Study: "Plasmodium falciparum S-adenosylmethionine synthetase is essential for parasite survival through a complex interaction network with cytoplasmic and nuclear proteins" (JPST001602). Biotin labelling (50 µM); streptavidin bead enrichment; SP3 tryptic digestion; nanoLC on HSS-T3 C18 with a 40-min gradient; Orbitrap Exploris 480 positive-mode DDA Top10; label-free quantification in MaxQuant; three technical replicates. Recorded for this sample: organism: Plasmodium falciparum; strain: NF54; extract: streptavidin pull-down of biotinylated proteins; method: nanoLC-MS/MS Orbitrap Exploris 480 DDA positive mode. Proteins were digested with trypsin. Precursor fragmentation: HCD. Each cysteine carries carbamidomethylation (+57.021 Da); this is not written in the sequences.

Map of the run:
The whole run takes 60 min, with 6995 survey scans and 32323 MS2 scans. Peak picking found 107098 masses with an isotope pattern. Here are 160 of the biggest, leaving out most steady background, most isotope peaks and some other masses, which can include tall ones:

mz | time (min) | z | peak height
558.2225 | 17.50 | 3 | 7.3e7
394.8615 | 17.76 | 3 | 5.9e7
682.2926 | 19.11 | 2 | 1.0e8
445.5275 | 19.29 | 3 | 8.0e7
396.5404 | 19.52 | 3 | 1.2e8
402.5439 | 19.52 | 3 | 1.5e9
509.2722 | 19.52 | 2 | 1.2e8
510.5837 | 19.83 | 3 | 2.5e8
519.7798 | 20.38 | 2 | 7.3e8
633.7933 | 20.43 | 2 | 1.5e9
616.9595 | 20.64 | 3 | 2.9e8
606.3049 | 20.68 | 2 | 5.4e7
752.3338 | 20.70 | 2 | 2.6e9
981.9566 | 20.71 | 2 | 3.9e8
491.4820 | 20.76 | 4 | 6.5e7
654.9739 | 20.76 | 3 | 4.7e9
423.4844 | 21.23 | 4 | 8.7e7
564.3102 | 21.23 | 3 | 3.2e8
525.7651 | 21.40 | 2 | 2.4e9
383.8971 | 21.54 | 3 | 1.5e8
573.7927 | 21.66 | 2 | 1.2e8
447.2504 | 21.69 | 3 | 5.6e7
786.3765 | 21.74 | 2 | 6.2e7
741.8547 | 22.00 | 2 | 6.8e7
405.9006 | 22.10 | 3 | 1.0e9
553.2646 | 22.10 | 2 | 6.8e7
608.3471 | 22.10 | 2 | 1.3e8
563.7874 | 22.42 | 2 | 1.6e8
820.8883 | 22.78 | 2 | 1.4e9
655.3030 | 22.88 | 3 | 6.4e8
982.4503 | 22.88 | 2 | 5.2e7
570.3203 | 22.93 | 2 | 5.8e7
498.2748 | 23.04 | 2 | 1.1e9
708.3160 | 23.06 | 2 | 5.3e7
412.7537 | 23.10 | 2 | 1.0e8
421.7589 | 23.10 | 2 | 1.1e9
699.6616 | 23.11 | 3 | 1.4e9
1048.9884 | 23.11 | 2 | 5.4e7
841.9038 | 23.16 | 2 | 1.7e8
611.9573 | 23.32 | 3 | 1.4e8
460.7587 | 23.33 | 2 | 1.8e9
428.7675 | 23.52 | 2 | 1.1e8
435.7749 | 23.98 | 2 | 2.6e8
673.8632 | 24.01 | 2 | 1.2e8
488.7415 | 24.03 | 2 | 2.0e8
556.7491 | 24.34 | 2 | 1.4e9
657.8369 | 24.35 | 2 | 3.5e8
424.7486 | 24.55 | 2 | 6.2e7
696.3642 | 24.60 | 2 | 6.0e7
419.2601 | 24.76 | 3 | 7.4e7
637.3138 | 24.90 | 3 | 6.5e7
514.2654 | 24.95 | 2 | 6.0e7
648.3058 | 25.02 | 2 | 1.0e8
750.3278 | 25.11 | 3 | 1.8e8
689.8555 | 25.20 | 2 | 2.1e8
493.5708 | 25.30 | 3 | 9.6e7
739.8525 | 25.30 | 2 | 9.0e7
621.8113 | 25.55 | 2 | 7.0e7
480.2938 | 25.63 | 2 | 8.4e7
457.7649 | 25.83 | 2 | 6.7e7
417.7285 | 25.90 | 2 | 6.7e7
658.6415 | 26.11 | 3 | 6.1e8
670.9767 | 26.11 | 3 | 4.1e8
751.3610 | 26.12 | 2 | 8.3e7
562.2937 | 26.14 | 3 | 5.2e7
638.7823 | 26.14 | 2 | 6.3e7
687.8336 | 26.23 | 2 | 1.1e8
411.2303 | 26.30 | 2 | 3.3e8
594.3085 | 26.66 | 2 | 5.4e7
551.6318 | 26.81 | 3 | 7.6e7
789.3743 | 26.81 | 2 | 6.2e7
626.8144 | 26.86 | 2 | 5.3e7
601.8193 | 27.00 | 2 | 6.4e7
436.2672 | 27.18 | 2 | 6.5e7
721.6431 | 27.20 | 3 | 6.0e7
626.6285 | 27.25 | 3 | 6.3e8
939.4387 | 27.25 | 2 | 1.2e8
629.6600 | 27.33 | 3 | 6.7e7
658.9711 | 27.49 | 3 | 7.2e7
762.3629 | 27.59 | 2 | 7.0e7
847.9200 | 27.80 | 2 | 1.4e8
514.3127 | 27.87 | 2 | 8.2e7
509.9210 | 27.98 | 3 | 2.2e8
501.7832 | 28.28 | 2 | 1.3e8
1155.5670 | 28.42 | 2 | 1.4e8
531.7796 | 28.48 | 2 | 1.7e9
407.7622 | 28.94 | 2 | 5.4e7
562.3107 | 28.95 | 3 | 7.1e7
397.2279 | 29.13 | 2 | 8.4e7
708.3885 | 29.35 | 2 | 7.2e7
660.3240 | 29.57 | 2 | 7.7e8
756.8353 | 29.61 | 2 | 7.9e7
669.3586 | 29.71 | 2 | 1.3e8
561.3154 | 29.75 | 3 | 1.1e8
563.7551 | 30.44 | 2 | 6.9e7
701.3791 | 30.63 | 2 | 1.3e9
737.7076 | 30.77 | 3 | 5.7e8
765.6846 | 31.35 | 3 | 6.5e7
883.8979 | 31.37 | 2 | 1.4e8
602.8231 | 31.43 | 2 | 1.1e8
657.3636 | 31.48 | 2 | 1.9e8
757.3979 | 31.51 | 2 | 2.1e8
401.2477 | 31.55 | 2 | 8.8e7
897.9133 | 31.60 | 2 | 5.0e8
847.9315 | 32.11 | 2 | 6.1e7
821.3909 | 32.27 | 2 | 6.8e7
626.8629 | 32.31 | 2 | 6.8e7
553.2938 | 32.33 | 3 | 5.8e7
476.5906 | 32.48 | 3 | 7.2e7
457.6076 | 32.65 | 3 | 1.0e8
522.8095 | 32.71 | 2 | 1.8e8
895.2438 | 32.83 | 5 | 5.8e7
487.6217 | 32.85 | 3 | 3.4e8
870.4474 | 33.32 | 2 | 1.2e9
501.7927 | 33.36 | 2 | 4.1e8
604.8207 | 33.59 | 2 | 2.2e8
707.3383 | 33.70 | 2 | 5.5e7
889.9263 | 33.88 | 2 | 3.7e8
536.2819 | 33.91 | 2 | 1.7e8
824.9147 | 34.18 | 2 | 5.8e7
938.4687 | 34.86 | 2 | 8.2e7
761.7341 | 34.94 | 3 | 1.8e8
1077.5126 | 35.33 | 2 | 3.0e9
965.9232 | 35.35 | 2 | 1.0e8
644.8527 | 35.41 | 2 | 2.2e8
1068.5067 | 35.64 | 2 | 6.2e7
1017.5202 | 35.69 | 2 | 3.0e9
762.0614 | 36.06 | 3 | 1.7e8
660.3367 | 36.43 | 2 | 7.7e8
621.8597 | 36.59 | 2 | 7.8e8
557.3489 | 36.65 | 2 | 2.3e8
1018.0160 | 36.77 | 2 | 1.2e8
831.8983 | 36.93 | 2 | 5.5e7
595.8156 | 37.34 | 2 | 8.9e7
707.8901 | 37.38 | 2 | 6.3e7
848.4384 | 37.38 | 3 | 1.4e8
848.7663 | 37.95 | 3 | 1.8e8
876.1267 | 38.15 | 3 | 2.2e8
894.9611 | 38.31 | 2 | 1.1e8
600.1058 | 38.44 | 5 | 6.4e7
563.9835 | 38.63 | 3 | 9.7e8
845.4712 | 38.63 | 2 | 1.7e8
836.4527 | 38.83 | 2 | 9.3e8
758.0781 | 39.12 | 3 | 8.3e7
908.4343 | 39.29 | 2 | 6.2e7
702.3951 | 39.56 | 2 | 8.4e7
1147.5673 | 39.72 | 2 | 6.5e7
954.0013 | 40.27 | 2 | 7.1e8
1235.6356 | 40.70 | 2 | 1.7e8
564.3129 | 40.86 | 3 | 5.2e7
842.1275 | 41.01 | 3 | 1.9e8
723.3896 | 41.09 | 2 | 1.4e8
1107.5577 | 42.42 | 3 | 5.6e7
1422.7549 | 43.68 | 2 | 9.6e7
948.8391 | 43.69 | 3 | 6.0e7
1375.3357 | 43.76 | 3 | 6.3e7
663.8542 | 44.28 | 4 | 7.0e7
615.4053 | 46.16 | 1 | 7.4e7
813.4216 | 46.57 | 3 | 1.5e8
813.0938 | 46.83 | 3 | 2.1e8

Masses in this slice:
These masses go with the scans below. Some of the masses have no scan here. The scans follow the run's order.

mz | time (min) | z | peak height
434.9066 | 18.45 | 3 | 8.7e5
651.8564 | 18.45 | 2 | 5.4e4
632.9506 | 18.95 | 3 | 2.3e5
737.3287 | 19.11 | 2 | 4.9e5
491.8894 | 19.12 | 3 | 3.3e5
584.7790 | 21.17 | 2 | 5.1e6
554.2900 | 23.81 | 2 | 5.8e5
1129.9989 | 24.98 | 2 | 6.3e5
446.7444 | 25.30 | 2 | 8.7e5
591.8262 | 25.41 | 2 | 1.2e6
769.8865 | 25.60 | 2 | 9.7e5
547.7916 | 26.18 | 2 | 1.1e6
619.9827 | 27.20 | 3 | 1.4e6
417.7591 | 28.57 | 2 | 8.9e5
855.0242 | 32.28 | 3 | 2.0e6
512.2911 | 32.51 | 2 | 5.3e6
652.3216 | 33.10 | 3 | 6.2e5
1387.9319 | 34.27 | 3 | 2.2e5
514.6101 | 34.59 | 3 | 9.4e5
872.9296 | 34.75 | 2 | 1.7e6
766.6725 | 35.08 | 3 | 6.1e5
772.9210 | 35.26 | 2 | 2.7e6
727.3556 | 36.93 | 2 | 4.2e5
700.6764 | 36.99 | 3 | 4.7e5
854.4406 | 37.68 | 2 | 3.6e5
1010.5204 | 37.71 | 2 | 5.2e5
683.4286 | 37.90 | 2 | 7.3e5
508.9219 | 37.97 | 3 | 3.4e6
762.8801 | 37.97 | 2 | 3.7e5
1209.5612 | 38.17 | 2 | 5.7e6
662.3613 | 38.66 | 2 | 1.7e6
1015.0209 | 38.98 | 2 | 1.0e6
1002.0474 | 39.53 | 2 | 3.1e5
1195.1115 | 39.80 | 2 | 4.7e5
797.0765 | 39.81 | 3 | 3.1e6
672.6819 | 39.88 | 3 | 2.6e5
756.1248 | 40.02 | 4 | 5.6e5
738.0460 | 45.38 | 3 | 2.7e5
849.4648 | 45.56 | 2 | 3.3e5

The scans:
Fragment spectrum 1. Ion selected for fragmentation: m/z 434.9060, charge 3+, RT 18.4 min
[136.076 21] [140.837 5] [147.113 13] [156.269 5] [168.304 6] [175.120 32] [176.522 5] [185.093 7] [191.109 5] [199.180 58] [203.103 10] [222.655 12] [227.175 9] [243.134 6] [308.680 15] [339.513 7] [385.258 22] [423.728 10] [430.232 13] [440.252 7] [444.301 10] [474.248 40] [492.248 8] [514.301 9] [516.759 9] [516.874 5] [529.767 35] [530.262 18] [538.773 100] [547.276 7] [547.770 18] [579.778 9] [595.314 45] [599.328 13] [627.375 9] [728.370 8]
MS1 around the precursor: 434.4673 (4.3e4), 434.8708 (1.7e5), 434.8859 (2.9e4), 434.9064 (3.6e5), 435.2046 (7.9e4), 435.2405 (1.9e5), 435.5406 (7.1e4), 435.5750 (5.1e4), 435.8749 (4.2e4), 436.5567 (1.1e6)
Annotation:
y1 +R: 175.12
y3 +LR: 444.30
y3++: 222.66
y5++ +GD: 308.68
y7++ +TE: 423.73
y8++ +T: 474.25
y9++ +E: 538.77
y10++ +I: 595.31
b2 +II: 227.18
y5-NH3: 599.33
y6-NH3: 728.37
y9-H2O++: 529.77
y9-NH3++: 530.26
a2: 199.18
internal-TT-H2O: 185.09
internal-TT: 203.10
internal-IE: 243.13
Peptide: IIETTEGDLRR [very strong]

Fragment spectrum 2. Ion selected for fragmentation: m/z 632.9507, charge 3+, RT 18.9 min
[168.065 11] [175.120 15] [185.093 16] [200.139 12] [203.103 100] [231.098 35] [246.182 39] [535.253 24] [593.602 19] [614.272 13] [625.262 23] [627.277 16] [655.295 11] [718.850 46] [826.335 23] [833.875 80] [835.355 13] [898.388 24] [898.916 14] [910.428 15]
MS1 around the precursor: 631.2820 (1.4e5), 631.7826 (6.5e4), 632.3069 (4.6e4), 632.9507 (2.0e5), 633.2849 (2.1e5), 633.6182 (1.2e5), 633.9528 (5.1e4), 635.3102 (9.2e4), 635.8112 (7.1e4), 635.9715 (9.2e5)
Annotation:
y2 +VK: 246.18
y4 +CE: 535.25
y11++: 718.85
y13++ +DD: 833.88
y14++ +E: 898.39
b2 +TE: 231.10
b10++: 625.26
b13++ +ICE: 826.34
a2: 203.10
prec-NH3+++: 627.28
Peptide: TEDDKREDMEICEVK [strong]

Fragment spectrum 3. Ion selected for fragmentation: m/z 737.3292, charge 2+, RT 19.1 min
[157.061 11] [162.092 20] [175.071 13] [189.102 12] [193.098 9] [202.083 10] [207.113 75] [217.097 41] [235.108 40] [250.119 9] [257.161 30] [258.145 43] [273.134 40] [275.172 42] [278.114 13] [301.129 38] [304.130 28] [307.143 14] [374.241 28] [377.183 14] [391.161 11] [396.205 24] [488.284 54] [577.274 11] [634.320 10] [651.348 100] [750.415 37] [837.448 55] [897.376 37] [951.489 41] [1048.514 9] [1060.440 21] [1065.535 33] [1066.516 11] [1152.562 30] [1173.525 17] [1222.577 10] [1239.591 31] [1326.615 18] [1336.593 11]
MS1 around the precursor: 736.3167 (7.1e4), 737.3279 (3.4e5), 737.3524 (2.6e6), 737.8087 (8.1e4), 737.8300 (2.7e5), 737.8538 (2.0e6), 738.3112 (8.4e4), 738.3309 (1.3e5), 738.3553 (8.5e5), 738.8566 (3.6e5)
Annotation:
y2 +CK: 307.14
y7: 897.38
y8 +Y: 1060.44
y9 +I: 1173.53
y10 +Y: 1336.59
b2 +HY: 301.13
b4 +IY: 577.27
b3-H2O: 396.21
a2: 273.13
Peptide: HYIYPNESYCK [very strong]

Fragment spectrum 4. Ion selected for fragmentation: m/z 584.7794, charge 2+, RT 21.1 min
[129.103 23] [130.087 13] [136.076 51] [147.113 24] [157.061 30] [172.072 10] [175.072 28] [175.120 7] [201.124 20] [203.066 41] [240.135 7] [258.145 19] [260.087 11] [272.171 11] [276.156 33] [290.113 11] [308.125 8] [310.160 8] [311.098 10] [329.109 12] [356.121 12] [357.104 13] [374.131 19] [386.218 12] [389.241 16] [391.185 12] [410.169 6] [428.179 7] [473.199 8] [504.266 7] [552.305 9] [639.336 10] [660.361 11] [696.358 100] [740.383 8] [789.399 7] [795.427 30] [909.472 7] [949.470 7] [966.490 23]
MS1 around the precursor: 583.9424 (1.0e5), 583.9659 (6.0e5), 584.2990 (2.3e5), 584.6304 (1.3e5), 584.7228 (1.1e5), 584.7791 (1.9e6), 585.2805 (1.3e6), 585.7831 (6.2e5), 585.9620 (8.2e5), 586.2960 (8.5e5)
Annotation:
y1 +K: 147.11
y2 +E: 276.16
y3 +L: 389.24
y4 +Y: 552.31
y5 +S: 639.34
y6 +G: 696.36
y7 +V: 795.43
y8 +N: 909.47
y9 +G: 966.49
b2 +SD: 203.07
b3 +G: 260.09
b4 +N: 374.13
b5 +V: 473.20
y1-H2O: 129.10
y1-NH3: 130.09
y2-H2O: 258.15
y9-NH3: 949.47
b4-H2O: 356.12
b4-NH3: 357.10
a2: 175.07
internal-GN: 172.07
internal-GSY-H2O: 290.11
internal-GSY: 308.13
Y immonium: 136.08
Peptide: SDGNVGSYLEK [very strong]

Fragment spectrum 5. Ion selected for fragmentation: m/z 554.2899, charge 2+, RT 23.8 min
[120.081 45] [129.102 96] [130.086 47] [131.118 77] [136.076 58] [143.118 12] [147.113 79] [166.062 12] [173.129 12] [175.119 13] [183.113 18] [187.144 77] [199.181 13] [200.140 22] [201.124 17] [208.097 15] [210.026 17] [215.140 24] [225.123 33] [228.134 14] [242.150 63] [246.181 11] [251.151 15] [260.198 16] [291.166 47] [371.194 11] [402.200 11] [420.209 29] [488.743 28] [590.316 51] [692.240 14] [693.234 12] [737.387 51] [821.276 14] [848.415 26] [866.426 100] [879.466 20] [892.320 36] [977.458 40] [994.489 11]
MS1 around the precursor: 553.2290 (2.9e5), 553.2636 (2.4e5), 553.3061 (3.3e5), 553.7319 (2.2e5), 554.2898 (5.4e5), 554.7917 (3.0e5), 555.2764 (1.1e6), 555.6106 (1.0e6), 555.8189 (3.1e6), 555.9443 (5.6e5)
Annotation:
y1 +K: 147.11
y3 +GS: 291.17
y4 +E: 420.21
y6 +GI: 590.32
y7 +F: 737.39
y8 +E: 866.43
y9 +Q: 994.49
b2 +LQ: 242.15
b3 +E: 371.19
y1-H2O: 129.10
y1-NH3: 130.09
y4-H2O: 402.20
y8-H2O: 848.42
y9-NH3: 977.46
y9-H2O++: 488.74
b2-NH3: 225.12
F immonium: 120.08
Peptide: LQEFGIEGSK [very strong]

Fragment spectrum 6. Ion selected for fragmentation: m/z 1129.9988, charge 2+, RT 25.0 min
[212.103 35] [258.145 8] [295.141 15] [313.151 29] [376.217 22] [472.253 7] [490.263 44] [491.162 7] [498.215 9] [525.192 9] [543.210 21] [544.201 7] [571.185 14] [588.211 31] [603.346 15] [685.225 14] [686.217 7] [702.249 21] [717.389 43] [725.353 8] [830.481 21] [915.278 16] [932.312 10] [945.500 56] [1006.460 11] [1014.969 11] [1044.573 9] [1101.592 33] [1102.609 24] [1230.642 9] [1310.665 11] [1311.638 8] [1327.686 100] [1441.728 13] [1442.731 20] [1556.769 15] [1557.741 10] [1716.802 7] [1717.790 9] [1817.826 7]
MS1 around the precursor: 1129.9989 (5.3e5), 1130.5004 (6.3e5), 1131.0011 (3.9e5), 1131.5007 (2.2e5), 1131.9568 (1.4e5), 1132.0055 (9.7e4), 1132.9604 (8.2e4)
Annotation:
y3 +TQK: 376.22
y4 +N: 490.26
y5 +I: 603.35
y6 +N: 717.39
y7 +I: 830.48
y8 +D: 945.50
y9 +V: 1044.57
y10 +G: 1101.59
y11 +E: 1230.64
y12 +P: 1327.69
y13 +N: 1441.73
y14 +D: 1556.77
y15 +C: 1716.80
y16 +T: 1817.83
y18++ +PN: 1014.97
b5: 543.21
b8 +CDN: 932.31
y2-NH3: 258.15
y4-H2O: 472.25
y12-NH3: 1310.67
y18-NH3++: 1006.46
b5-H2O: 525.19
b6-H2O: 685.23
b6-NH3: 686.22
b8-NH3: 915.28
internal-PN: 212.10
internal-PNT-H2O: 295.14
internal-PNT: 313.15
internal-PNTCD: 588.21
internal-PNTCDN: 702.25
y13 isotope: 1442.73
Peptide: DDPNTCDNPEGVDININTQK [very strong]

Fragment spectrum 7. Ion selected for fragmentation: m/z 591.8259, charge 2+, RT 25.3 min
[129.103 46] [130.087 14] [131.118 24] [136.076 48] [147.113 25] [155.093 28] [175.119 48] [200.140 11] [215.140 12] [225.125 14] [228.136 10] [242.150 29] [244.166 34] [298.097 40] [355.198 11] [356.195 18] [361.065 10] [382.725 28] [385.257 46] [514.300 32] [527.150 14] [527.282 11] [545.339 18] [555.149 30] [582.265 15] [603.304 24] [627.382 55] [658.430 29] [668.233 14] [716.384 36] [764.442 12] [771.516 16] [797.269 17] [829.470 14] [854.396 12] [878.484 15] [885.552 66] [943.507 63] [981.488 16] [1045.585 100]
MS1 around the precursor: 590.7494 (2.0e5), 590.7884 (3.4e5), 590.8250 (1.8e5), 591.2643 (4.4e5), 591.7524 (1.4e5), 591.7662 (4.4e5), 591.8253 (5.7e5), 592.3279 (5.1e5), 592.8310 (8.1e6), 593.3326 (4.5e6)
Annotation:
y1 +R: 175.12
y5: 545.34
y6 +L: 658.43
y7 +L: 771.52
y8 +N: 885.55
y9 +C: 1045.59
b2 +HC: 298.10
Peptide: HCNLLLTGVR [very strong]

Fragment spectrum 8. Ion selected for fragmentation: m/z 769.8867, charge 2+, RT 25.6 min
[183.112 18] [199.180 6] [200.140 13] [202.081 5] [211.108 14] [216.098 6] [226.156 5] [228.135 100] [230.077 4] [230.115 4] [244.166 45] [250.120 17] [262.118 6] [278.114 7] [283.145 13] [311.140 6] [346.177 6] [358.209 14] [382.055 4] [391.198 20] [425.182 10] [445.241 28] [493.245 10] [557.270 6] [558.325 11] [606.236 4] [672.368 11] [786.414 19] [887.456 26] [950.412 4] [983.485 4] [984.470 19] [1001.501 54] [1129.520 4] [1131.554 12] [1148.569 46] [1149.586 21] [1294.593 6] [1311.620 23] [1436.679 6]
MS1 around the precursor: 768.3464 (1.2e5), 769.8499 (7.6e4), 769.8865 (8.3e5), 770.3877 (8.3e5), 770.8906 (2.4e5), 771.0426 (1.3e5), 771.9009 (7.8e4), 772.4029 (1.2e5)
Annotation:
y2 +PK: 244.17
y3 +N: 358.21
y4 +S: 445.24
y5 +I: 558.33
y6 +N: 672.37
y7 +N: 786.41
y8 +T: 887.46
y9 +N: 1001.50
y10 +F: 1148.57
b2 +IN: 228.14
b3 +Y: 391.20
y2-H2O: 226.16
y9-H2O: 983.49
y9-NH3: 984.47
y10-NH3: 1131.55
b2-NH3: 211.11
a2: 200.14
internal-SN: 202.08
internal-NT: 216.10
internal-NY-CO: 250.12
internal-FN: 262.12
internal-NY: 278.11
internal-YF-CO: 283.15
internal-YF: 311.14
internal-NYF: 425.18
Peptide: INYFNTNNISNPK [very strong]

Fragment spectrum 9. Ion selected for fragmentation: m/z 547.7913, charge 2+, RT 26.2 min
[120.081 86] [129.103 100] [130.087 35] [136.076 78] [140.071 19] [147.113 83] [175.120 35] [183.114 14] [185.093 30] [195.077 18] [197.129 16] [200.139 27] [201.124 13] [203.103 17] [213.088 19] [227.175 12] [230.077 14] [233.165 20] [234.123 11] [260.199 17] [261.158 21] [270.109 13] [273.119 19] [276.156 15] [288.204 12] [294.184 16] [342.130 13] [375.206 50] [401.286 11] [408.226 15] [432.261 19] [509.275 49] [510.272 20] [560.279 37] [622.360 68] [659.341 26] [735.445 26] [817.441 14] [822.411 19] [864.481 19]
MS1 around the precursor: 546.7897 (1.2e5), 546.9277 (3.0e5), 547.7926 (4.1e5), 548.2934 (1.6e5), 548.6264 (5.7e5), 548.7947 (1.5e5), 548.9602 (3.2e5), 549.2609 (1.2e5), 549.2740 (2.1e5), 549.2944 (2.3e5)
Annotation:
y1 +K: 147.11
y2 +F: 294.18
y3 +N: 408.23
y4 +T: 509.28
y5 +I: 622.36
y6 +I: 735.45
y7 +E: 864.48
y1-H2O: 129.10
y1-NH3: 130.09
b2-H2O: 213.09
b3-H2O: 342.13
a2: 203.10
F immonium: 120.08
Peptide: ETEIITNFK [very strong]

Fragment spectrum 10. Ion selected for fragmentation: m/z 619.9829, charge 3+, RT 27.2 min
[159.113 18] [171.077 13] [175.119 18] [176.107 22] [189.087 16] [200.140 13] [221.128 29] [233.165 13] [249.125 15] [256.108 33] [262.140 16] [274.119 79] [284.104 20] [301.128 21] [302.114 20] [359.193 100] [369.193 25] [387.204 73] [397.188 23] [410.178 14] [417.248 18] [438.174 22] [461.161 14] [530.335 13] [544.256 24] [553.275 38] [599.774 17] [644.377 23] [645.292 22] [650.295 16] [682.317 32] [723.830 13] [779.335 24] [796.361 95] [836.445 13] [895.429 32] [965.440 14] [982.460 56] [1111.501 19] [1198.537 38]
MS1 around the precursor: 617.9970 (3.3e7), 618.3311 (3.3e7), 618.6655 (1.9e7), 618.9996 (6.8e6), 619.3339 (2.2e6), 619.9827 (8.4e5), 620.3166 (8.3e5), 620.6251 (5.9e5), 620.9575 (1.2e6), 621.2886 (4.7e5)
Annotation:
y1 +R: 175.12
y3 +IE: 417.25
y4 +L: 530.34
y5 +N: 644.38
Peptide: AVCYHLVNEQNLIER [strong]

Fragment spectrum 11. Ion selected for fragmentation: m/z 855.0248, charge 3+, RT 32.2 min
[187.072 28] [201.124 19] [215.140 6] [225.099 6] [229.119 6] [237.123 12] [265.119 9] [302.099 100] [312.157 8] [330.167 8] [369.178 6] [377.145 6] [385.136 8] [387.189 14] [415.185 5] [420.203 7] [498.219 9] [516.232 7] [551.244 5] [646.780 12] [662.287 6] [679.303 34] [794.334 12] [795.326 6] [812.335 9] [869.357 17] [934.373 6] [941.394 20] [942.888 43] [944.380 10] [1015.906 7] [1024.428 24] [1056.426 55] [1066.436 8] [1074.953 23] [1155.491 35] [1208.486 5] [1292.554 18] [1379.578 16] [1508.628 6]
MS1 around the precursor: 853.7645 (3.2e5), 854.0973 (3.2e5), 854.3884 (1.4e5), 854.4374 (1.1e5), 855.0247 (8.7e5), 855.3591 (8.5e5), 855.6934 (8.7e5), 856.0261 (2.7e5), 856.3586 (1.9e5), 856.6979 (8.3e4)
Annotation:
y3 +NMR: 420.20
y4 +M: 551.24
y6 +DQ: 794.33
y7 +F: 941.39
y8 +D: 1056.43
y9 +V: 1155.49
y10 +H: 1292.55
y10++: 646.78
y11 +S: 1379.58
y12 +E: 1508.63
y13++ +D: 812.34
y14++ +N: 869.36
y16++ +YF: 1024.43
y17++ +T: 1074.95
b2 +AD: 187.07
b3 +D: 302.10
b4 +L: 415.19
b5 +T: 516.23
b6 +Y: 679.30
b16++: 942.89
y5-NH3: 662.29
y16-NH3++: 1015.91
y17-NH3++: 1066.44
b5-H2O: 498.22
b16-NH3++: 934.37
a4: 387.19
internal-DL-CO: 201.12
internal-LT: 215.14
internal-SH: 225.10
internal-DL: 229.12
internal-TY-CO: 237.12
internal-TY: 265.12
internal-DLT-H2O: 312.16
internal-DLT: 330.17
internal-FND: 377.15
Peptide: ADDLTYFNDESHVDFDQMNMR [very strong]

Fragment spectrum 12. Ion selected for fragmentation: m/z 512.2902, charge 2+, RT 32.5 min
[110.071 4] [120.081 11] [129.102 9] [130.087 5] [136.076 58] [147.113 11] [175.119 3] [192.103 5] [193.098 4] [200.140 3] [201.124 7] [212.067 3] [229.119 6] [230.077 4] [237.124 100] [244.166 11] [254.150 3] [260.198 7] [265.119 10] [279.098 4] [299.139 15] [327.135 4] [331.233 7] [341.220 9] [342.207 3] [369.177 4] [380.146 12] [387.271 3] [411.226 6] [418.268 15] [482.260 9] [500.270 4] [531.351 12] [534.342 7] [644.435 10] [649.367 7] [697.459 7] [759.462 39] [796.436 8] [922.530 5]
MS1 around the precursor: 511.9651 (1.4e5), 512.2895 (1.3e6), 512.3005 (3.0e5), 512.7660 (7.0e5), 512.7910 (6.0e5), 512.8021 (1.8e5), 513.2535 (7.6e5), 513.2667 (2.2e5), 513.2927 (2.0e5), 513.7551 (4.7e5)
Annotation:
y1 +K: 147.11
y2 +L: 260.20
y3 +A: 331.23
y4 +S: 418.27
y5 +I: 531.35
y6 +I: 644.44
y7 +D: 759.46
y8 +Y: 922.53
b2 +TY: 265.12
b3 +D: 380.15
y1-H2O: 129.10
y1-NH3: 130.09
y4-NH3++: 201.12
a2: 237.12
internal-DI: 229.12
internal-YD: 279.10
Y immonium: 136.08
Peptide: TYDIISALK [very strong]
Another precursor seems to contribute: NNFDFLVR/2 at m/z 512.77, with y1 175.12, y3 387.27, y4 534.34, y5 649.37, y6 796.44

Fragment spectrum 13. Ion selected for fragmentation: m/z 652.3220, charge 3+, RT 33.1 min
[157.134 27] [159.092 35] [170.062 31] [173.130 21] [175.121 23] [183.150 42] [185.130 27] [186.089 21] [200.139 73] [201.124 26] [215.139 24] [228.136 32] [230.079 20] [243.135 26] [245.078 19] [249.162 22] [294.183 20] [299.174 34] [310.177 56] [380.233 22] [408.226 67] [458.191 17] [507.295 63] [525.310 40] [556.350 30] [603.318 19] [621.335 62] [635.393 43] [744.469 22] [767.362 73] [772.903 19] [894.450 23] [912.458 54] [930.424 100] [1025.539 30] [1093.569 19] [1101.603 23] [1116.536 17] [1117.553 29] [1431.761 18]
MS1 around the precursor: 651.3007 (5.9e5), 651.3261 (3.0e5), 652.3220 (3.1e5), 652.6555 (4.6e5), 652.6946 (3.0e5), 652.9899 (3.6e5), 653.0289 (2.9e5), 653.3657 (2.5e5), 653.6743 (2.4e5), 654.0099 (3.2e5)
Annotation:
y2 +YK: 310.18
y6: 767.36
y7 +Y: 930.42
b5: 621.34
b8 +FSG: 912.46
b9 +L: 1025.54
b5-H2O: 603.32
b8-H2O: 894.45
internal-NDEV: 458.19
Peptide: KYESIFSGLYNDEVYK [strong]

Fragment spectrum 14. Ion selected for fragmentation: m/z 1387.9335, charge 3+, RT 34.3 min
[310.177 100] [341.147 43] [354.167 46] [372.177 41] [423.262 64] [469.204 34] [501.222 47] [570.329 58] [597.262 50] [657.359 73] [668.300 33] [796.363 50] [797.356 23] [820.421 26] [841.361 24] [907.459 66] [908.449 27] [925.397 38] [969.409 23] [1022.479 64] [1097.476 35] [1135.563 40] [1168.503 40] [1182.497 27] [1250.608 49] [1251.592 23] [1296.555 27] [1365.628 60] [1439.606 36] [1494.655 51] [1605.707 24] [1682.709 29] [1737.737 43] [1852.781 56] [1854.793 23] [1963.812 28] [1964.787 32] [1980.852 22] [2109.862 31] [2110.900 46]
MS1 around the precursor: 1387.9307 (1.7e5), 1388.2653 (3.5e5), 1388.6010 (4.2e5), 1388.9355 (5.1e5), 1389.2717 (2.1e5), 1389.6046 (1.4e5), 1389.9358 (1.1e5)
Annotation:
y2 +YK: 310.18
y3 +L: 423.26
y4 +F: 570.33
y5 +S: 657.36
y6 +Y: 820.42
y7 +S: 907.46
y8 +D: 1022.48
y9 +L: 1135.56
y10 +D: 1250.61
y11 +D: 1365.63
y12 +E: 1494.66
y14 +DQ: 1737.74
y15 +D: 1852.78
y16 +Q: 1980.85
y17 +E: 2109.86
b3 +EEL: 372.18
b4 +E: 501.22
b8: 841.36
b9 +Q: 969.41
b10 +Q: 1097.48
b11 +A: 1168.50
b12 +Q: 1296.56
b15 +EQE: 1682.71
y13-NH3: 1605.71
y16-NH3: 1963.81
b3-H2O: 354.17
internal-EPGG: 341.15
internal-PGGEQ: 469.20
internal-PGGEQQ: 597.26
Peptide: EELEPGGEQQAQEQEQELEQDDQEDDLDSYSFLYK [very strong]

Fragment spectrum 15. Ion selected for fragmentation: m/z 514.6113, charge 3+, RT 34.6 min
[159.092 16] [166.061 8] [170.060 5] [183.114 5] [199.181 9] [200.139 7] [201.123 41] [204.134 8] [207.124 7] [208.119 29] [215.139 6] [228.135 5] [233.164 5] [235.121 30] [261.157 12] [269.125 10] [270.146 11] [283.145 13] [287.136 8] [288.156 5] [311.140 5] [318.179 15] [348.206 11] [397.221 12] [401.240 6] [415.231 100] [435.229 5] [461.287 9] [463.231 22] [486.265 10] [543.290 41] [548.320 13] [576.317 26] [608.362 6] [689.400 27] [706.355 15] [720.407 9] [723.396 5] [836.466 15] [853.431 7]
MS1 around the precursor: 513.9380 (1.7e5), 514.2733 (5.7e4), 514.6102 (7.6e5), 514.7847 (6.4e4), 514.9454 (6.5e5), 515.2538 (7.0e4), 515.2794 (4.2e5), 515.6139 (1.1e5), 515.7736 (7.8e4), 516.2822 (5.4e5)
Annotation:
y2 +GK: 204.13
y3 +G: 261.16
y4 +G: 318.18
y5 +P: 415.23
y5++: 208.12
y6 +A: 486.27
y7 +G: 543.29
y8 +Y: 706.36
y9 +F: 853.43
b4: 463.23
b5 +I: 576.32
b6 +I: 689.40
b7 +F: 836.47
a2: 201.12
a5: 548.32
internal-PH-CO: 207.12
internal-PH: 235.12
internal-PGGG: 269.13
internal-FY-CO: 283.15
internal-FY: 311.14
internal-LPH: 348.21
internal-LPHI: 461.29
Peptide: DLPHIIFYGAPGGGK [very strong]

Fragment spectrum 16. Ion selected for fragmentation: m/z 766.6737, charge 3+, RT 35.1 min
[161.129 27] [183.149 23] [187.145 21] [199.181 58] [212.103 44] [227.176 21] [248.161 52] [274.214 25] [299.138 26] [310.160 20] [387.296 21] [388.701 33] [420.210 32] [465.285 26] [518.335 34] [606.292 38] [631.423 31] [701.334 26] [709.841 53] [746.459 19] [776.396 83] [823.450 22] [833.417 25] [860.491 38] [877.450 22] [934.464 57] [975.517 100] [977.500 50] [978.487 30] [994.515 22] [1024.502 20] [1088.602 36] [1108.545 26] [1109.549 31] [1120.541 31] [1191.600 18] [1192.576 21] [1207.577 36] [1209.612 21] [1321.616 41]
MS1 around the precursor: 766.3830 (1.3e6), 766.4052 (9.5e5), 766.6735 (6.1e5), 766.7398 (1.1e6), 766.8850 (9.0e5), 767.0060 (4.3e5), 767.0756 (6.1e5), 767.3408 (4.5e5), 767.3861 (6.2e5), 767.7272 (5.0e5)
Annotation:
y6: 776.40
y6++: 388.70
y7 +T: 877.45
y8 +F: 1024.50
y9-NH3: 1108.55
y9-NH3 isotope: 1109.55
Peptide: TTHYYYNDDTFTPEDLFR [weak]

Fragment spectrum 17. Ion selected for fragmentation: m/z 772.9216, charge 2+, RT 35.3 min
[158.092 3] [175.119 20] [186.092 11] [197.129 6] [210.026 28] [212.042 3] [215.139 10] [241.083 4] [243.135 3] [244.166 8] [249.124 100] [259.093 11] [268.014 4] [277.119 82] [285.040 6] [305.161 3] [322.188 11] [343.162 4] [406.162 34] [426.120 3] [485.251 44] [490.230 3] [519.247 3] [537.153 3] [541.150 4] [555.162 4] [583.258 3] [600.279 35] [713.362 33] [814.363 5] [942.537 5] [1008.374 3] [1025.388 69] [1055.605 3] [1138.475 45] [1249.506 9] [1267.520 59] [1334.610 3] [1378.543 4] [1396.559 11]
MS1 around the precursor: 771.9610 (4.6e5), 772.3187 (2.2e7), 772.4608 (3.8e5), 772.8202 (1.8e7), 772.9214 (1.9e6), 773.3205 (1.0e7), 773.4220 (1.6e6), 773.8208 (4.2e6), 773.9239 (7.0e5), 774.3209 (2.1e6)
Annotation:
y2 +PK: 244.17
y9: 1055.61
b3 +LDN: 343.16
b4 +F: 490.23
Peptide: LDNFLTQNIEIPK [strong]

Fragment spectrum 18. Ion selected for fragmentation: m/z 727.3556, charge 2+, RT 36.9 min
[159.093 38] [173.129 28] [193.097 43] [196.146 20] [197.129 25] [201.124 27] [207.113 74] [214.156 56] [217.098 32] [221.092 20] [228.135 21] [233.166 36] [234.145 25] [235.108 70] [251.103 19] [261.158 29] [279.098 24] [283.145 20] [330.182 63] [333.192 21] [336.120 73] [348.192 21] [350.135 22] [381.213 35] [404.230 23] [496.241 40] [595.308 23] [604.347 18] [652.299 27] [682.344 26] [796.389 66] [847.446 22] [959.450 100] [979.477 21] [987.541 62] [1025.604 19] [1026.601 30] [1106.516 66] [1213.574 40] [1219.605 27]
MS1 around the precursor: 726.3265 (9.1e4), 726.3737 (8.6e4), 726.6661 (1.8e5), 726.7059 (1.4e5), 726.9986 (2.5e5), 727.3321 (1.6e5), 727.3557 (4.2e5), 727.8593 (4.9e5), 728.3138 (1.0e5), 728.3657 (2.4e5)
Annotation:
y2 +SK: 234.15
y3 +F: 381.21
y4 +D: 496.24
y5 +V: 595.31
y6 +S: 682.34
y7 +N: 796.39
y8 +Y: 959.45
y9 +F: 1106.52
y10 +L: 1219.61
b2 +FS: 235.11
b3 +L: 348.19
b2-H2O: 217.10
b3-H2O: 330.18
a2: 207.11
internal-SL-CO: 173.13
internal-SL: 201.12
internal-LF-CO: 233.17
internal-LF: 261.16
internal-DFS: 350.14
Peptide: FSLFYNSVDFSK [very strong]

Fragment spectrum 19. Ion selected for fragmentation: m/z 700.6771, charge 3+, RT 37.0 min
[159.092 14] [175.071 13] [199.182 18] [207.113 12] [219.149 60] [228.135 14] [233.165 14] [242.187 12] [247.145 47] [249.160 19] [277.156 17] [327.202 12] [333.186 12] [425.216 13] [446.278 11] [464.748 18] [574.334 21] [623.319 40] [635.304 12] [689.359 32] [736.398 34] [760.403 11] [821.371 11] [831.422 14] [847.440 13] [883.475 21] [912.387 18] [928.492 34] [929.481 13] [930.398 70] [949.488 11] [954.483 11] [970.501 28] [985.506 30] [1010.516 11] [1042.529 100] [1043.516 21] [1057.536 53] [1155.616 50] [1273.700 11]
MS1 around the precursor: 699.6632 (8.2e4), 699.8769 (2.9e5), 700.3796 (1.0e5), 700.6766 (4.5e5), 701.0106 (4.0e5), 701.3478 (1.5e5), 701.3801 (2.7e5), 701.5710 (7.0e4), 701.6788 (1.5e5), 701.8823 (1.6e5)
Annotation:
y5: 623.32
y6 +I: 736.40
y7 +F: 883.48
y8 +S: 970.50
y9 +S: 1057.54
b4: 425.22
b9: 930.40
b9-H2O: 912.39
Peptide: VSHTSTMEGISSFINQFSK [strong]
Another precursor seems to contribute: FVLGGPAADAGLTGR/2 at m/z 701.38, with b2 247.15, y6 574.33, y7 689.36, y8 760.40, y10 928.49, y11 985.51, y12 1042.53, y13 1155.62

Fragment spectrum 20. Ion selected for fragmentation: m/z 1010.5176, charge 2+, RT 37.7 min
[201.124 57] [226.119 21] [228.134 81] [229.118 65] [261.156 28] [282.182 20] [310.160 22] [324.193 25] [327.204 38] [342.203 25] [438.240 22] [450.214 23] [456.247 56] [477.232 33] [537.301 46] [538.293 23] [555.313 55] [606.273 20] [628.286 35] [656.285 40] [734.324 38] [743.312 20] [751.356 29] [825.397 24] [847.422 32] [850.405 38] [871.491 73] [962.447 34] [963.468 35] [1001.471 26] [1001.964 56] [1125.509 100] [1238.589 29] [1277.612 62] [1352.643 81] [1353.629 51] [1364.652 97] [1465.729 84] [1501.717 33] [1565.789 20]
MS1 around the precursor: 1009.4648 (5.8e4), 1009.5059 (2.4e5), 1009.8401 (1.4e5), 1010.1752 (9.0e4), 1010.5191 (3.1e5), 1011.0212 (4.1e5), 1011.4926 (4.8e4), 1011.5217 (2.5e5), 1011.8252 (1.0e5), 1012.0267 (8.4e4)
Annotation:
y2 +NK: 261.16
y4 +SE: 477.23
y5 +E: 606.27
y6 +Q: 734.32
y7 +I: 847.42
y8 +D: 962.45
y9 +Y: 1125.51
y10 +I: 1238.59
y11 +N: 1352.64
y12 +L: 1465.73
b2 +EV: 229.12
b3 +L: 342.20
b4 +N: 456.25
b5 +V: 555.31
b3-H2O: 324.19
b4-H2O: 438.24
b5-H2O: 537.30
b5-NH3: 538.29
a2: 201.12
internal-LN: 228.13
internal-VLN: 327.20
Peptide: EVLNVLNIYDIQESENK [very strong]

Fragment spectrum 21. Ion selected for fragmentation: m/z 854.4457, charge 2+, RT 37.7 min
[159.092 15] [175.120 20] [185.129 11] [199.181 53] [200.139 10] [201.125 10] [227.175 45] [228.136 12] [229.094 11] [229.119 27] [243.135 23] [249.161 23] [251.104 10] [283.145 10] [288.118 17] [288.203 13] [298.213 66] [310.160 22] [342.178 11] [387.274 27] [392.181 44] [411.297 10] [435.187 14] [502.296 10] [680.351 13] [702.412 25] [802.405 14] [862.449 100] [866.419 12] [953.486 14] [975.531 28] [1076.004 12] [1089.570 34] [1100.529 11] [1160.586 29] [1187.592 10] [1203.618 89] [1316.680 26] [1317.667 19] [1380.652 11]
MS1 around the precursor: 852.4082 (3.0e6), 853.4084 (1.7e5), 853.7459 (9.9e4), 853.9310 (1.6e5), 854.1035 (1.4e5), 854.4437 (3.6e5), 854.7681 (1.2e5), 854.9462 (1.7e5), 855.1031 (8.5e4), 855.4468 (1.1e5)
Annotation:
y1 +R: 175.12
y2 +L: 288.20
y3 +V: 387.27
y4 +D: 502.30
y6 +SL: 702.41
y7 +C: 862.45
y8 +I: 975.53
y9 +N: 1089.57
y10 +N: 1203.62
y11 +I: 1316.68
b2 +ID: 229.12
b3 +Y: 392.18
a2: 201.13
internal-IN-CO: 200.14
internal-IN: 228.14
internal-NN: 229.09
internal-INN: 342.18
Peptide: IDYINNICSLDVLR [very strong]

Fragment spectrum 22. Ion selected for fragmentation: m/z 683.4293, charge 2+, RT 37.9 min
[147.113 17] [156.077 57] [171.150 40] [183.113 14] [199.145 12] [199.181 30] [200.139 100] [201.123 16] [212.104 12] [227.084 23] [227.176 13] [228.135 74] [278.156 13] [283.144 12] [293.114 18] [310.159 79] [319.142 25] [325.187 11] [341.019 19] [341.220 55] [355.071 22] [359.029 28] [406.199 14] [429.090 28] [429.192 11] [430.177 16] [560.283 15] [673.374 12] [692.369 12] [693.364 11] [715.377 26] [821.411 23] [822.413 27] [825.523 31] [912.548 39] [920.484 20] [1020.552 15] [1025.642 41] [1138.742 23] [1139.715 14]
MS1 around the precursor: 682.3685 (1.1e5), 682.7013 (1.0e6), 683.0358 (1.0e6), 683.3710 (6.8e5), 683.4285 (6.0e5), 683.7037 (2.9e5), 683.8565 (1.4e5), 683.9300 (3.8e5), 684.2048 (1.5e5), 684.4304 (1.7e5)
Annotation:
y1 +K: 147.11
y7: 825.52
y8 +S: 912.55
y9 +I: 1025.64
b2 +NL: 228.14
b3 +I: 341.22
a2: 200.14
internal-PNI: 325.19
Peptide: NLIISPNIQLIK [strong]

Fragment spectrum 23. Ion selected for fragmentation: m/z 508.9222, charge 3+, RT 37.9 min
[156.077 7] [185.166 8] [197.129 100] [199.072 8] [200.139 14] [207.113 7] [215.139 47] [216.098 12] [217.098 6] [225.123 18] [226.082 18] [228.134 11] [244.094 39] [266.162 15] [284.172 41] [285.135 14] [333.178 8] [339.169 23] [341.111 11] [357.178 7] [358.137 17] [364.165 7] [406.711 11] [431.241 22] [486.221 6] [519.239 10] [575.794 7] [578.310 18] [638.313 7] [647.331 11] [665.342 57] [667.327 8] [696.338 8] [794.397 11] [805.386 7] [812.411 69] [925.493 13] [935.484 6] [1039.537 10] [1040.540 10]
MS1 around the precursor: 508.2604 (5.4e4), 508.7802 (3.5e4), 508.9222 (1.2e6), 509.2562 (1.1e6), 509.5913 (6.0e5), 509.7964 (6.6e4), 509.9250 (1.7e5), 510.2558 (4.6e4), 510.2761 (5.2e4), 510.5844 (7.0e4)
Annotation:
y2 +HK: 284.17
y3 +F: 431.24
y4 +F: 578.31
y5 +S: 665.34
y5++: 333.18
y6 +F: 812.41
y6++: 406.71
y7 +I: 925.49
y8 +N: 1039.54
b3 +ELN: 357.18
b4 +E: 486.22
y2-H2O: 266.16
y5-H2O: 647.33
y6-H2O: 794.40
y9-H2O++: 575.79
b2-H2O: 225.12
b3-H2O: 339.17
a2: 215.14
internal-LN-CO: 200.14
internal-NE-CO: 216.10
internal-NE-H2O: 226.08
internal-LN: 228.13
internal-NE: 244.09
internal-FH: 285.14
internal-NEN: 358.14
internal-SFFH: 519.24
y8 isotope: 1040.54
Peptide: ELNENIFSFFHK [very strong]

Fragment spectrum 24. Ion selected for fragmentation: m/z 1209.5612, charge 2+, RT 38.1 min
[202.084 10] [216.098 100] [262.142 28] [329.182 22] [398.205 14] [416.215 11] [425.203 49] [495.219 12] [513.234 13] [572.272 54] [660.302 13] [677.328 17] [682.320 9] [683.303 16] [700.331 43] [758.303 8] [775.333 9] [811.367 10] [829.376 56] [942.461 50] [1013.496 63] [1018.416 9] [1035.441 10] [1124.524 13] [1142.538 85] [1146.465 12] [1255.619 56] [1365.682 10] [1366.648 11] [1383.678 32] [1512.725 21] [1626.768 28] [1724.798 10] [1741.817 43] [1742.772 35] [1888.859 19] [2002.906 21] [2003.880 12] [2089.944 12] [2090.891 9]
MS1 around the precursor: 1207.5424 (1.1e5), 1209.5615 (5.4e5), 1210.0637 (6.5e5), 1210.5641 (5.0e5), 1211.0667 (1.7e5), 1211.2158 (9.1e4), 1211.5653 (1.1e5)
Annotation:
y2 +DK: 262.14
y3 +Y: 425.20
y4 +F: 572.27
y5 +Q: 700.33
y6 +E: 829.38
y7 +L: 942.46
y8 +A: 1013.50
y9 +E: 1142.54
y10 +I: 1255.62
y11 +Q: 1383.68
y12 +E: 1512.73
y13 +N: 1626.77
y15 +FD: 1888.86
y16 +N: 2002.91
y17 +S: 2089.94
b2 +TN: 216.10
b3 +L: 329.18
b4 +S: 416.22
b6 +NF: 677.33
b9 +DNE: 1035.44
y5-H2O: 682.32
y5-NH3: 683.30
y6-H2O: 811.37
y9-H2O: 1124.52
y11-H2O: 1365.68
y11-NH3: 1366.65
b4-H2O: 398.21
b5-NH3: 513.23
b6-NH3: 660.30
b7-NH3: 775.33
b9-NH3: 1018.42
b10-NH3: 1146.47
internal-SN: 202.08
Peptide: TNLSNFDNEQIEALEQFYDK [very strong]

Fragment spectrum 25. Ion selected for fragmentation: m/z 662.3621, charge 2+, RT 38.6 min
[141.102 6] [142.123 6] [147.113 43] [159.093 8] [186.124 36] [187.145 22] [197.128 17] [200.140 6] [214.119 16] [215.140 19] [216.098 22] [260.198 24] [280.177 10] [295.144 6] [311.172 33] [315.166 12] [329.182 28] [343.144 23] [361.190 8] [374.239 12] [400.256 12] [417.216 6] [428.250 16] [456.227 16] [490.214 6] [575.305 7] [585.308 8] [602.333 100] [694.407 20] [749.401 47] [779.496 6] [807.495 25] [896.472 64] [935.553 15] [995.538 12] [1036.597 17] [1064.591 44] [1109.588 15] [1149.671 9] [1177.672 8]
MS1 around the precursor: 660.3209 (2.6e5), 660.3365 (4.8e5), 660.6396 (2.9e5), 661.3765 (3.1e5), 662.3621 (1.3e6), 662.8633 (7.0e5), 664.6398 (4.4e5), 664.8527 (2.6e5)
Annotation:
y1 +K: 147.11
y2 +I: 260.20
y3 +N: 374.24
y5 +PM: 602.33
y6 +F: 749.40
y7 +F: 896.47
y8 +V: 995.54
y9 +N: 1109.59
b2 +LT: 215.14
b3 +N: 329.18
b4 +V: 428.25
y5-NH3: 585.31
b2-H2O: 197.13
b3-H2O: 311.17
a2: 187.15
a4: 400.26
internal-NV-CO: 186.12
internal-NV: 214.12
internal-TN: 216.10
internal-FF: 295.14
internal-TNV: 315.17
internal-PMN: 343.14
internal-NVF: 361.19
internal-PMNI: 456.23
internal-FPMN: 490.21
Peptide: LTNVFFPMNIK [very strong]

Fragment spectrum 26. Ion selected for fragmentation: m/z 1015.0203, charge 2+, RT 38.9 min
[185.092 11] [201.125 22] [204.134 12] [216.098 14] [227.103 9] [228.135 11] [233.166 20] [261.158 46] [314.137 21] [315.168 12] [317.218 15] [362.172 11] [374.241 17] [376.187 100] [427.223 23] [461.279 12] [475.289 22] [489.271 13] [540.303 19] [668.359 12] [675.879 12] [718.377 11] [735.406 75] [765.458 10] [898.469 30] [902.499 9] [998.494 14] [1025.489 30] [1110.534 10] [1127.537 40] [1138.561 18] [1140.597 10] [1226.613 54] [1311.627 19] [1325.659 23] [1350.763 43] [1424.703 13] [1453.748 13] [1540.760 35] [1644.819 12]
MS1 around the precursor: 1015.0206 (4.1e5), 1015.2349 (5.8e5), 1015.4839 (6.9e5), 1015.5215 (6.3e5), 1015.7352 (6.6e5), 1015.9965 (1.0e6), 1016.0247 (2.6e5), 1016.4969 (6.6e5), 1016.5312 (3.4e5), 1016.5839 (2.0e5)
Annotation:
y3 +INK: 374.24
y4 +T: 475.29
y6 +PY: 735.41
y7 +Y: 898.47
y9 +ND: 1127.54
y10 +V: 1226.61
y11 +V: 1325.66
y12 +Q: 1453.75
y13 +S: 1540.76
b2 +LF: 261.16
b3 +D: 376.19
b4 +I: 489.27
b8: 902.50
y6-NH3: 718.38
a2: 233.17
a4: 461.28
internal-IS: 201.13
internal-SQ: 216.10
internal-QV: 228.14
internal-SQV: 315.17
internal-PYT: 362.17
Peptide: LFDISQVVNDYPYTINK [very strong]

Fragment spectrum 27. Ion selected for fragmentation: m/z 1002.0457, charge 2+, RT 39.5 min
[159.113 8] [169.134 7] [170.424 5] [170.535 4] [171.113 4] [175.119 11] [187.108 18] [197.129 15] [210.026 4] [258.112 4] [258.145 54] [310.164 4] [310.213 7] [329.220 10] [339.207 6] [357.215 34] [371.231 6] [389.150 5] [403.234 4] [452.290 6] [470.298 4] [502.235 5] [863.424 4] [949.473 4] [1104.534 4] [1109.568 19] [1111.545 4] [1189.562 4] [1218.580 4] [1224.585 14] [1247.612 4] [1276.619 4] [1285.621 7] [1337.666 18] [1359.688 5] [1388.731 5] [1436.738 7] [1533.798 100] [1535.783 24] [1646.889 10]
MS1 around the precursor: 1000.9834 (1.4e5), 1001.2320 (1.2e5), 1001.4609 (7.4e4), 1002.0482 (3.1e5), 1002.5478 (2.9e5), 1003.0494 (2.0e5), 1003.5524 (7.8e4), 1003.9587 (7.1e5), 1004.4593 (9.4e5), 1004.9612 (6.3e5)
Annotation:
y1 +R: 175.12
y3 +LD: 403.23
y9: 1109.57
y10 +D: 1224.59
y11 +I: 1337.67
y12 +V: 1436.74
y13 +P: 1533.80
y14 +L: 1646.89
b2 +SV: 187.11
b3 +A: 258.15
b4 +V: 357.22
b5 +L: 470.30
b4-H2O: 339.21
b5-H2O: 452.29
a2: 159.11
a4: 329.22
internal-PV-CO: 169.13
internal-VA: 171.11
internal-PV: 197.13
internal-VLP: 310.21
Peptide: SVAVLPVIDSTNQYLLDR [very strong]

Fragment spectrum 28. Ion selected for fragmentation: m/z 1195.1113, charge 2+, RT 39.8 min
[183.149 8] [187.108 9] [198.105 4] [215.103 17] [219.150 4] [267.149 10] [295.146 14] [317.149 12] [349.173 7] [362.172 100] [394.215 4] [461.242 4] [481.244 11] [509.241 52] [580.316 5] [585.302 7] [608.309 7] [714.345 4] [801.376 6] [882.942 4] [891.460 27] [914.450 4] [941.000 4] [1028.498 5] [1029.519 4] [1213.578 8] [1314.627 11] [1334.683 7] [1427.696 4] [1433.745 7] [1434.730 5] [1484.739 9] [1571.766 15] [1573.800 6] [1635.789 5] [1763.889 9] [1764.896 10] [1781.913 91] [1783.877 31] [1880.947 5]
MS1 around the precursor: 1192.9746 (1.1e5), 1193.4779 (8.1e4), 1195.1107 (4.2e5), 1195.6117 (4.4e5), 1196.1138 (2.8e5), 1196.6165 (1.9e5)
Annotation:
y3 +SDK: 349.17
y5 +HV: 585.30
y6 +E: 714.35
y7 +S: 801.38
y8 +L: 914.45
y9 +N: 1028.50
y11 +GQ: 1213.58
y12 +T: 1314.63
y13 +L: 1427.70
y14 +G: 1484.74
y15 +S: 1571.77
y17 +PI: 1781.91
y17++: 891.46
y18 +V: 1880.95
y18++: 941.00
b2 +DV: 215.10
b3 +F: 362.17
b4 +F: 509.24
b5 +V: 608.31
y17-H2O: 1763.89
y17-NH3: 1764.90
y17-NH3++: 882.94
a2: 187.11
a4: 481.24
a5: 580.32
internal-FF-CO: 267.15
internal-FF: 295.15
internal-VFF: 394.22
Peptide: DVFFVPISGLTGQNLSEHVSDK [very strong]

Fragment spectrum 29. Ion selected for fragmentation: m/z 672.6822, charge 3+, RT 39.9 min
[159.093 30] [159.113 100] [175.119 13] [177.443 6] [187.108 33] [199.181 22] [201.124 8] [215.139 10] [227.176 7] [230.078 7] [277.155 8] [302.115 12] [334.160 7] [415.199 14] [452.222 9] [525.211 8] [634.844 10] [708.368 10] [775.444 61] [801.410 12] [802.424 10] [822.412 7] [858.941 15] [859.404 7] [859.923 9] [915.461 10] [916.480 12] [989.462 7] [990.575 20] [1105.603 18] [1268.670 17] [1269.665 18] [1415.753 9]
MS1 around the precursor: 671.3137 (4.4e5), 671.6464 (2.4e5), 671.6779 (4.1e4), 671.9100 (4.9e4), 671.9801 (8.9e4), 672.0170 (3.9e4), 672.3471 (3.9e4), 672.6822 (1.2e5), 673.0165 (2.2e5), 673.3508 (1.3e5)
Annotation:
y1 +R: 175.12
y3 +YN: 452.22
y6 +PLL: 775.44
y8 +SK: 990.58
y9 +D: 1105.60
y10 +Y: 1268.67
y10++: 634.84
y11 +F: 1415.75
y11++: 708.37
y12++ +W: 801.41
y14++ +ID: 915.46
b2 +SV: 187.11
a2: 159.11
internal-LL-CO: 199.18
internal-LL: 227.18
internal-LY: 277.16
internal-DW: 302.12
internal-IDW: 415.20
W immonium: 159.09
y10 isotope: 1269.67
Peptide: SVIDWFYDSKPLLYNR [very strong]

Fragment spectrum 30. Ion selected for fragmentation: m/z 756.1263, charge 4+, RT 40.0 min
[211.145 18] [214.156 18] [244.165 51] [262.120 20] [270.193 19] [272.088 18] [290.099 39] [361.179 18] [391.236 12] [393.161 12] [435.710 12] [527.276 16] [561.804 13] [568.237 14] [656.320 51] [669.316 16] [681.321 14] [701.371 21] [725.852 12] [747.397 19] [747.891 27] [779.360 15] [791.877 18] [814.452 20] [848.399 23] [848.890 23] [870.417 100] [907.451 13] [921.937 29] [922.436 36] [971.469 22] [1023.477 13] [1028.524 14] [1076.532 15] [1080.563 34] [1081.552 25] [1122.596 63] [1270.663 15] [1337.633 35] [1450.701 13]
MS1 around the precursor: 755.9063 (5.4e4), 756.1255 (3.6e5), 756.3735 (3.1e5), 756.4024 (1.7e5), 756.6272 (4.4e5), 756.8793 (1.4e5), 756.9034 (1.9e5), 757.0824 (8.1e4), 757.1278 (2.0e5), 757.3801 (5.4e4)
Annotation:
y7: 779.36
y8 +K: 907.45
y12: 1337.63
y12++: 669.32
y13 +I: 1450.70
y13++: 725.85
y15++ +NM: 848.40
y16++ +F: 921.94
y17++ +V: 971.47
y19++ +PL: 1076.53
b2 +RL: 270.19
b4 +PC: 527.28
b5 +E: 656.32
b7 +VD: 870.42
b7++: 435.71
b9 +PL: 1080.56
internal-LP: 211.15
internal-FN: 262.12
internal-FNM: 393.16
y16++ isotope: 922.44
Peptide: RLPCEVDPLVFNMISDIDKSENSTNK [strong]

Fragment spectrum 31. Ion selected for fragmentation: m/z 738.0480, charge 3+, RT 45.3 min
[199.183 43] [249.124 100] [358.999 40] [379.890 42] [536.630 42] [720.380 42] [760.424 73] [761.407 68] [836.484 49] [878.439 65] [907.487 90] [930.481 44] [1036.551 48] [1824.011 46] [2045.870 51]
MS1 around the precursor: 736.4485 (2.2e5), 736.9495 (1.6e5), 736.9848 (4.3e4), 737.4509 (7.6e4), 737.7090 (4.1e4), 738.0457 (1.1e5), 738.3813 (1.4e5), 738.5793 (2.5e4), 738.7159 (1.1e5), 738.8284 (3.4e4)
Annotation:
y7: 760.42
y8 +F: 907.49
y9 +E: 1036.55
a2: 199.18
Peptide: LLNMLSEEVFEFGNETLVK [weak]

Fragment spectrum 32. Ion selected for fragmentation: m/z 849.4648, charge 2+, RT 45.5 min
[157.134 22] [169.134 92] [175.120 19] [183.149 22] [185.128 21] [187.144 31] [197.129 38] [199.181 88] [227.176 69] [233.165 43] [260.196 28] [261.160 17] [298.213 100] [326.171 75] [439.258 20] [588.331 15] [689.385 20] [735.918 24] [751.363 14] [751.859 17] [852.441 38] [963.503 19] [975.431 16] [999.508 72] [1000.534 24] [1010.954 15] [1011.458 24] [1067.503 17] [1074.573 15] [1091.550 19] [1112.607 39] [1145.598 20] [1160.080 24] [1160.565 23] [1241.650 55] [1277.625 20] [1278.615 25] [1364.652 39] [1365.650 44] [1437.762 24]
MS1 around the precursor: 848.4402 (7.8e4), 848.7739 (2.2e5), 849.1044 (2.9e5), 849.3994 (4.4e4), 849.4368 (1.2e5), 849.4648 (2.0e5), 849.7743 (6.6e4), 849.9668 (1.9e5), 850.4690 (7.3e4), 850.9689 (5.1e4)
Annotation:
y5: 588.33
y6 +T: 689.39
y7 +Y: 852.44
y8 +F: 999.51
y9 +I: 1112.61
y10 +E: 1241.65
y12 +PV: 1437.76
b2 +LF: 261.16
a2: 233.17
internal-PVE: 326.17
internal-PVEI: 439.26
Peptide: LFPVEIFYTLQAEK [very strong]

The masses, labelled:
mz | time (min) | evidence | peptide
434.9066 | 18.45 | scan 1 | IIETTEGDLRR
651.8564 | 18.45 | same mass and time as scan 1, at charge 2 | IIETTEGDLRR
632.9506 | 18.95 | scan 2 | TEDDKREDMEICEVK
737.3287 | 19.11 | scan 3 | HYIYPNESYCK
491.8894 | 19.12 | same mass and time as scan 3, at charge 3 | HYIYPNESYCK
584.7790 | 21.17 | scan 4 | SDGNVGSYLEK
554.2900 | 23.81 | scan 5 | LQEFGIEGSK
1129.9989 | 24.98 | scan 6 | DDPNTCDNPEGVDININTQK
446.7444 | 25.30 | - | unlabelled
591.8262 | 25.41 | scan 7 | HCNLLLTGVR
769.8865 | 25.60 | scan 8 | INYFNTNNISNPK
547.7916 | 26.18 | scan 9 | ETEIITNFK
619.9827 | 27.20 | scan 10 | AVCYHLVNEQNLIER
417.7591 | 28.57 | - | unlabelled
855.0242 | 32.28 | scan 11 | ADDLTYFNDESHVDFDQMNMR
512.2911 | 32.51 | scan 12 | TYDIISALK
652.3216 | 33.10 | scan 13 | KYESIFSGLYNDEVYK
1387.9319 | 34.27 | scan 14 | EELEPGGEQQAQEQEQELEQDDQEDDLDSYSFLYK
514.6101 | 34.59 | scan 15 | DLPHIIFYGAPGGGK
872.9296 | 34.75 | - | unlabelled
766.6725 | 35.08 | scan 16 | TTHYYYNDDTFTPEDLFR (uncertain)
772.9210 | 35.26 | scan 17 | LDNFLTQNIEIPK
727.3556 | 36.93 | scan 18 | FSLFYNSVDFSK
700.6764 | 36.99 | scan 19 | VSHTSTMEGISSFINQFSK
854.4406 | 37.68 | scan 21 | IDYINNICSLDVLR
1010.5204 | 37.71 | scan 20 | EVLNVLNIYDIQESENK
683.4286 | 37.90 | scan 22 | NLIISPNIQLIK
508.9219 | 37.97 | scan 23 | ELNENIFSFFHK
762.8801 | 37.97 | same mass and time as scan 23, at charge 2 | ELNENIFSFFHK
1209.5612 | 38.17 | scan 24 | TNLSNFDNEQIEALEQFYDK
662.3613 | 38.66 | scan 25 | LTNVFFPMNIK
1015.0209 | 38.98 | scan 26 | LFDISQVVNDYPYTINK
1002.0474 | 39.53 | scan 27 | SVAVLPVIDSTNQYLLDR
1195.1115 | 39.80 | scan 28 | DVFFVPISGLTGQNLSEHVSDK
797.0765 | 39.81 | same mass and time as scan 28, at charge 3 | DVFFVPISGLTGQNLSEHVSDK
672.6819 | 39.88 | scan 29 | SVIDWFYDSKPLLYNR
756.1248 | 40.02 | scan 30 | RLPCEVDPLVFNMISDIDKSENSTNK
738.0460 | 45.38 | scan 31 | LLNMLSEEVFEFGNETLVK (uncertain)
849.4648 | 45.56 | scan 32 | LFPVEIFYTLQAEK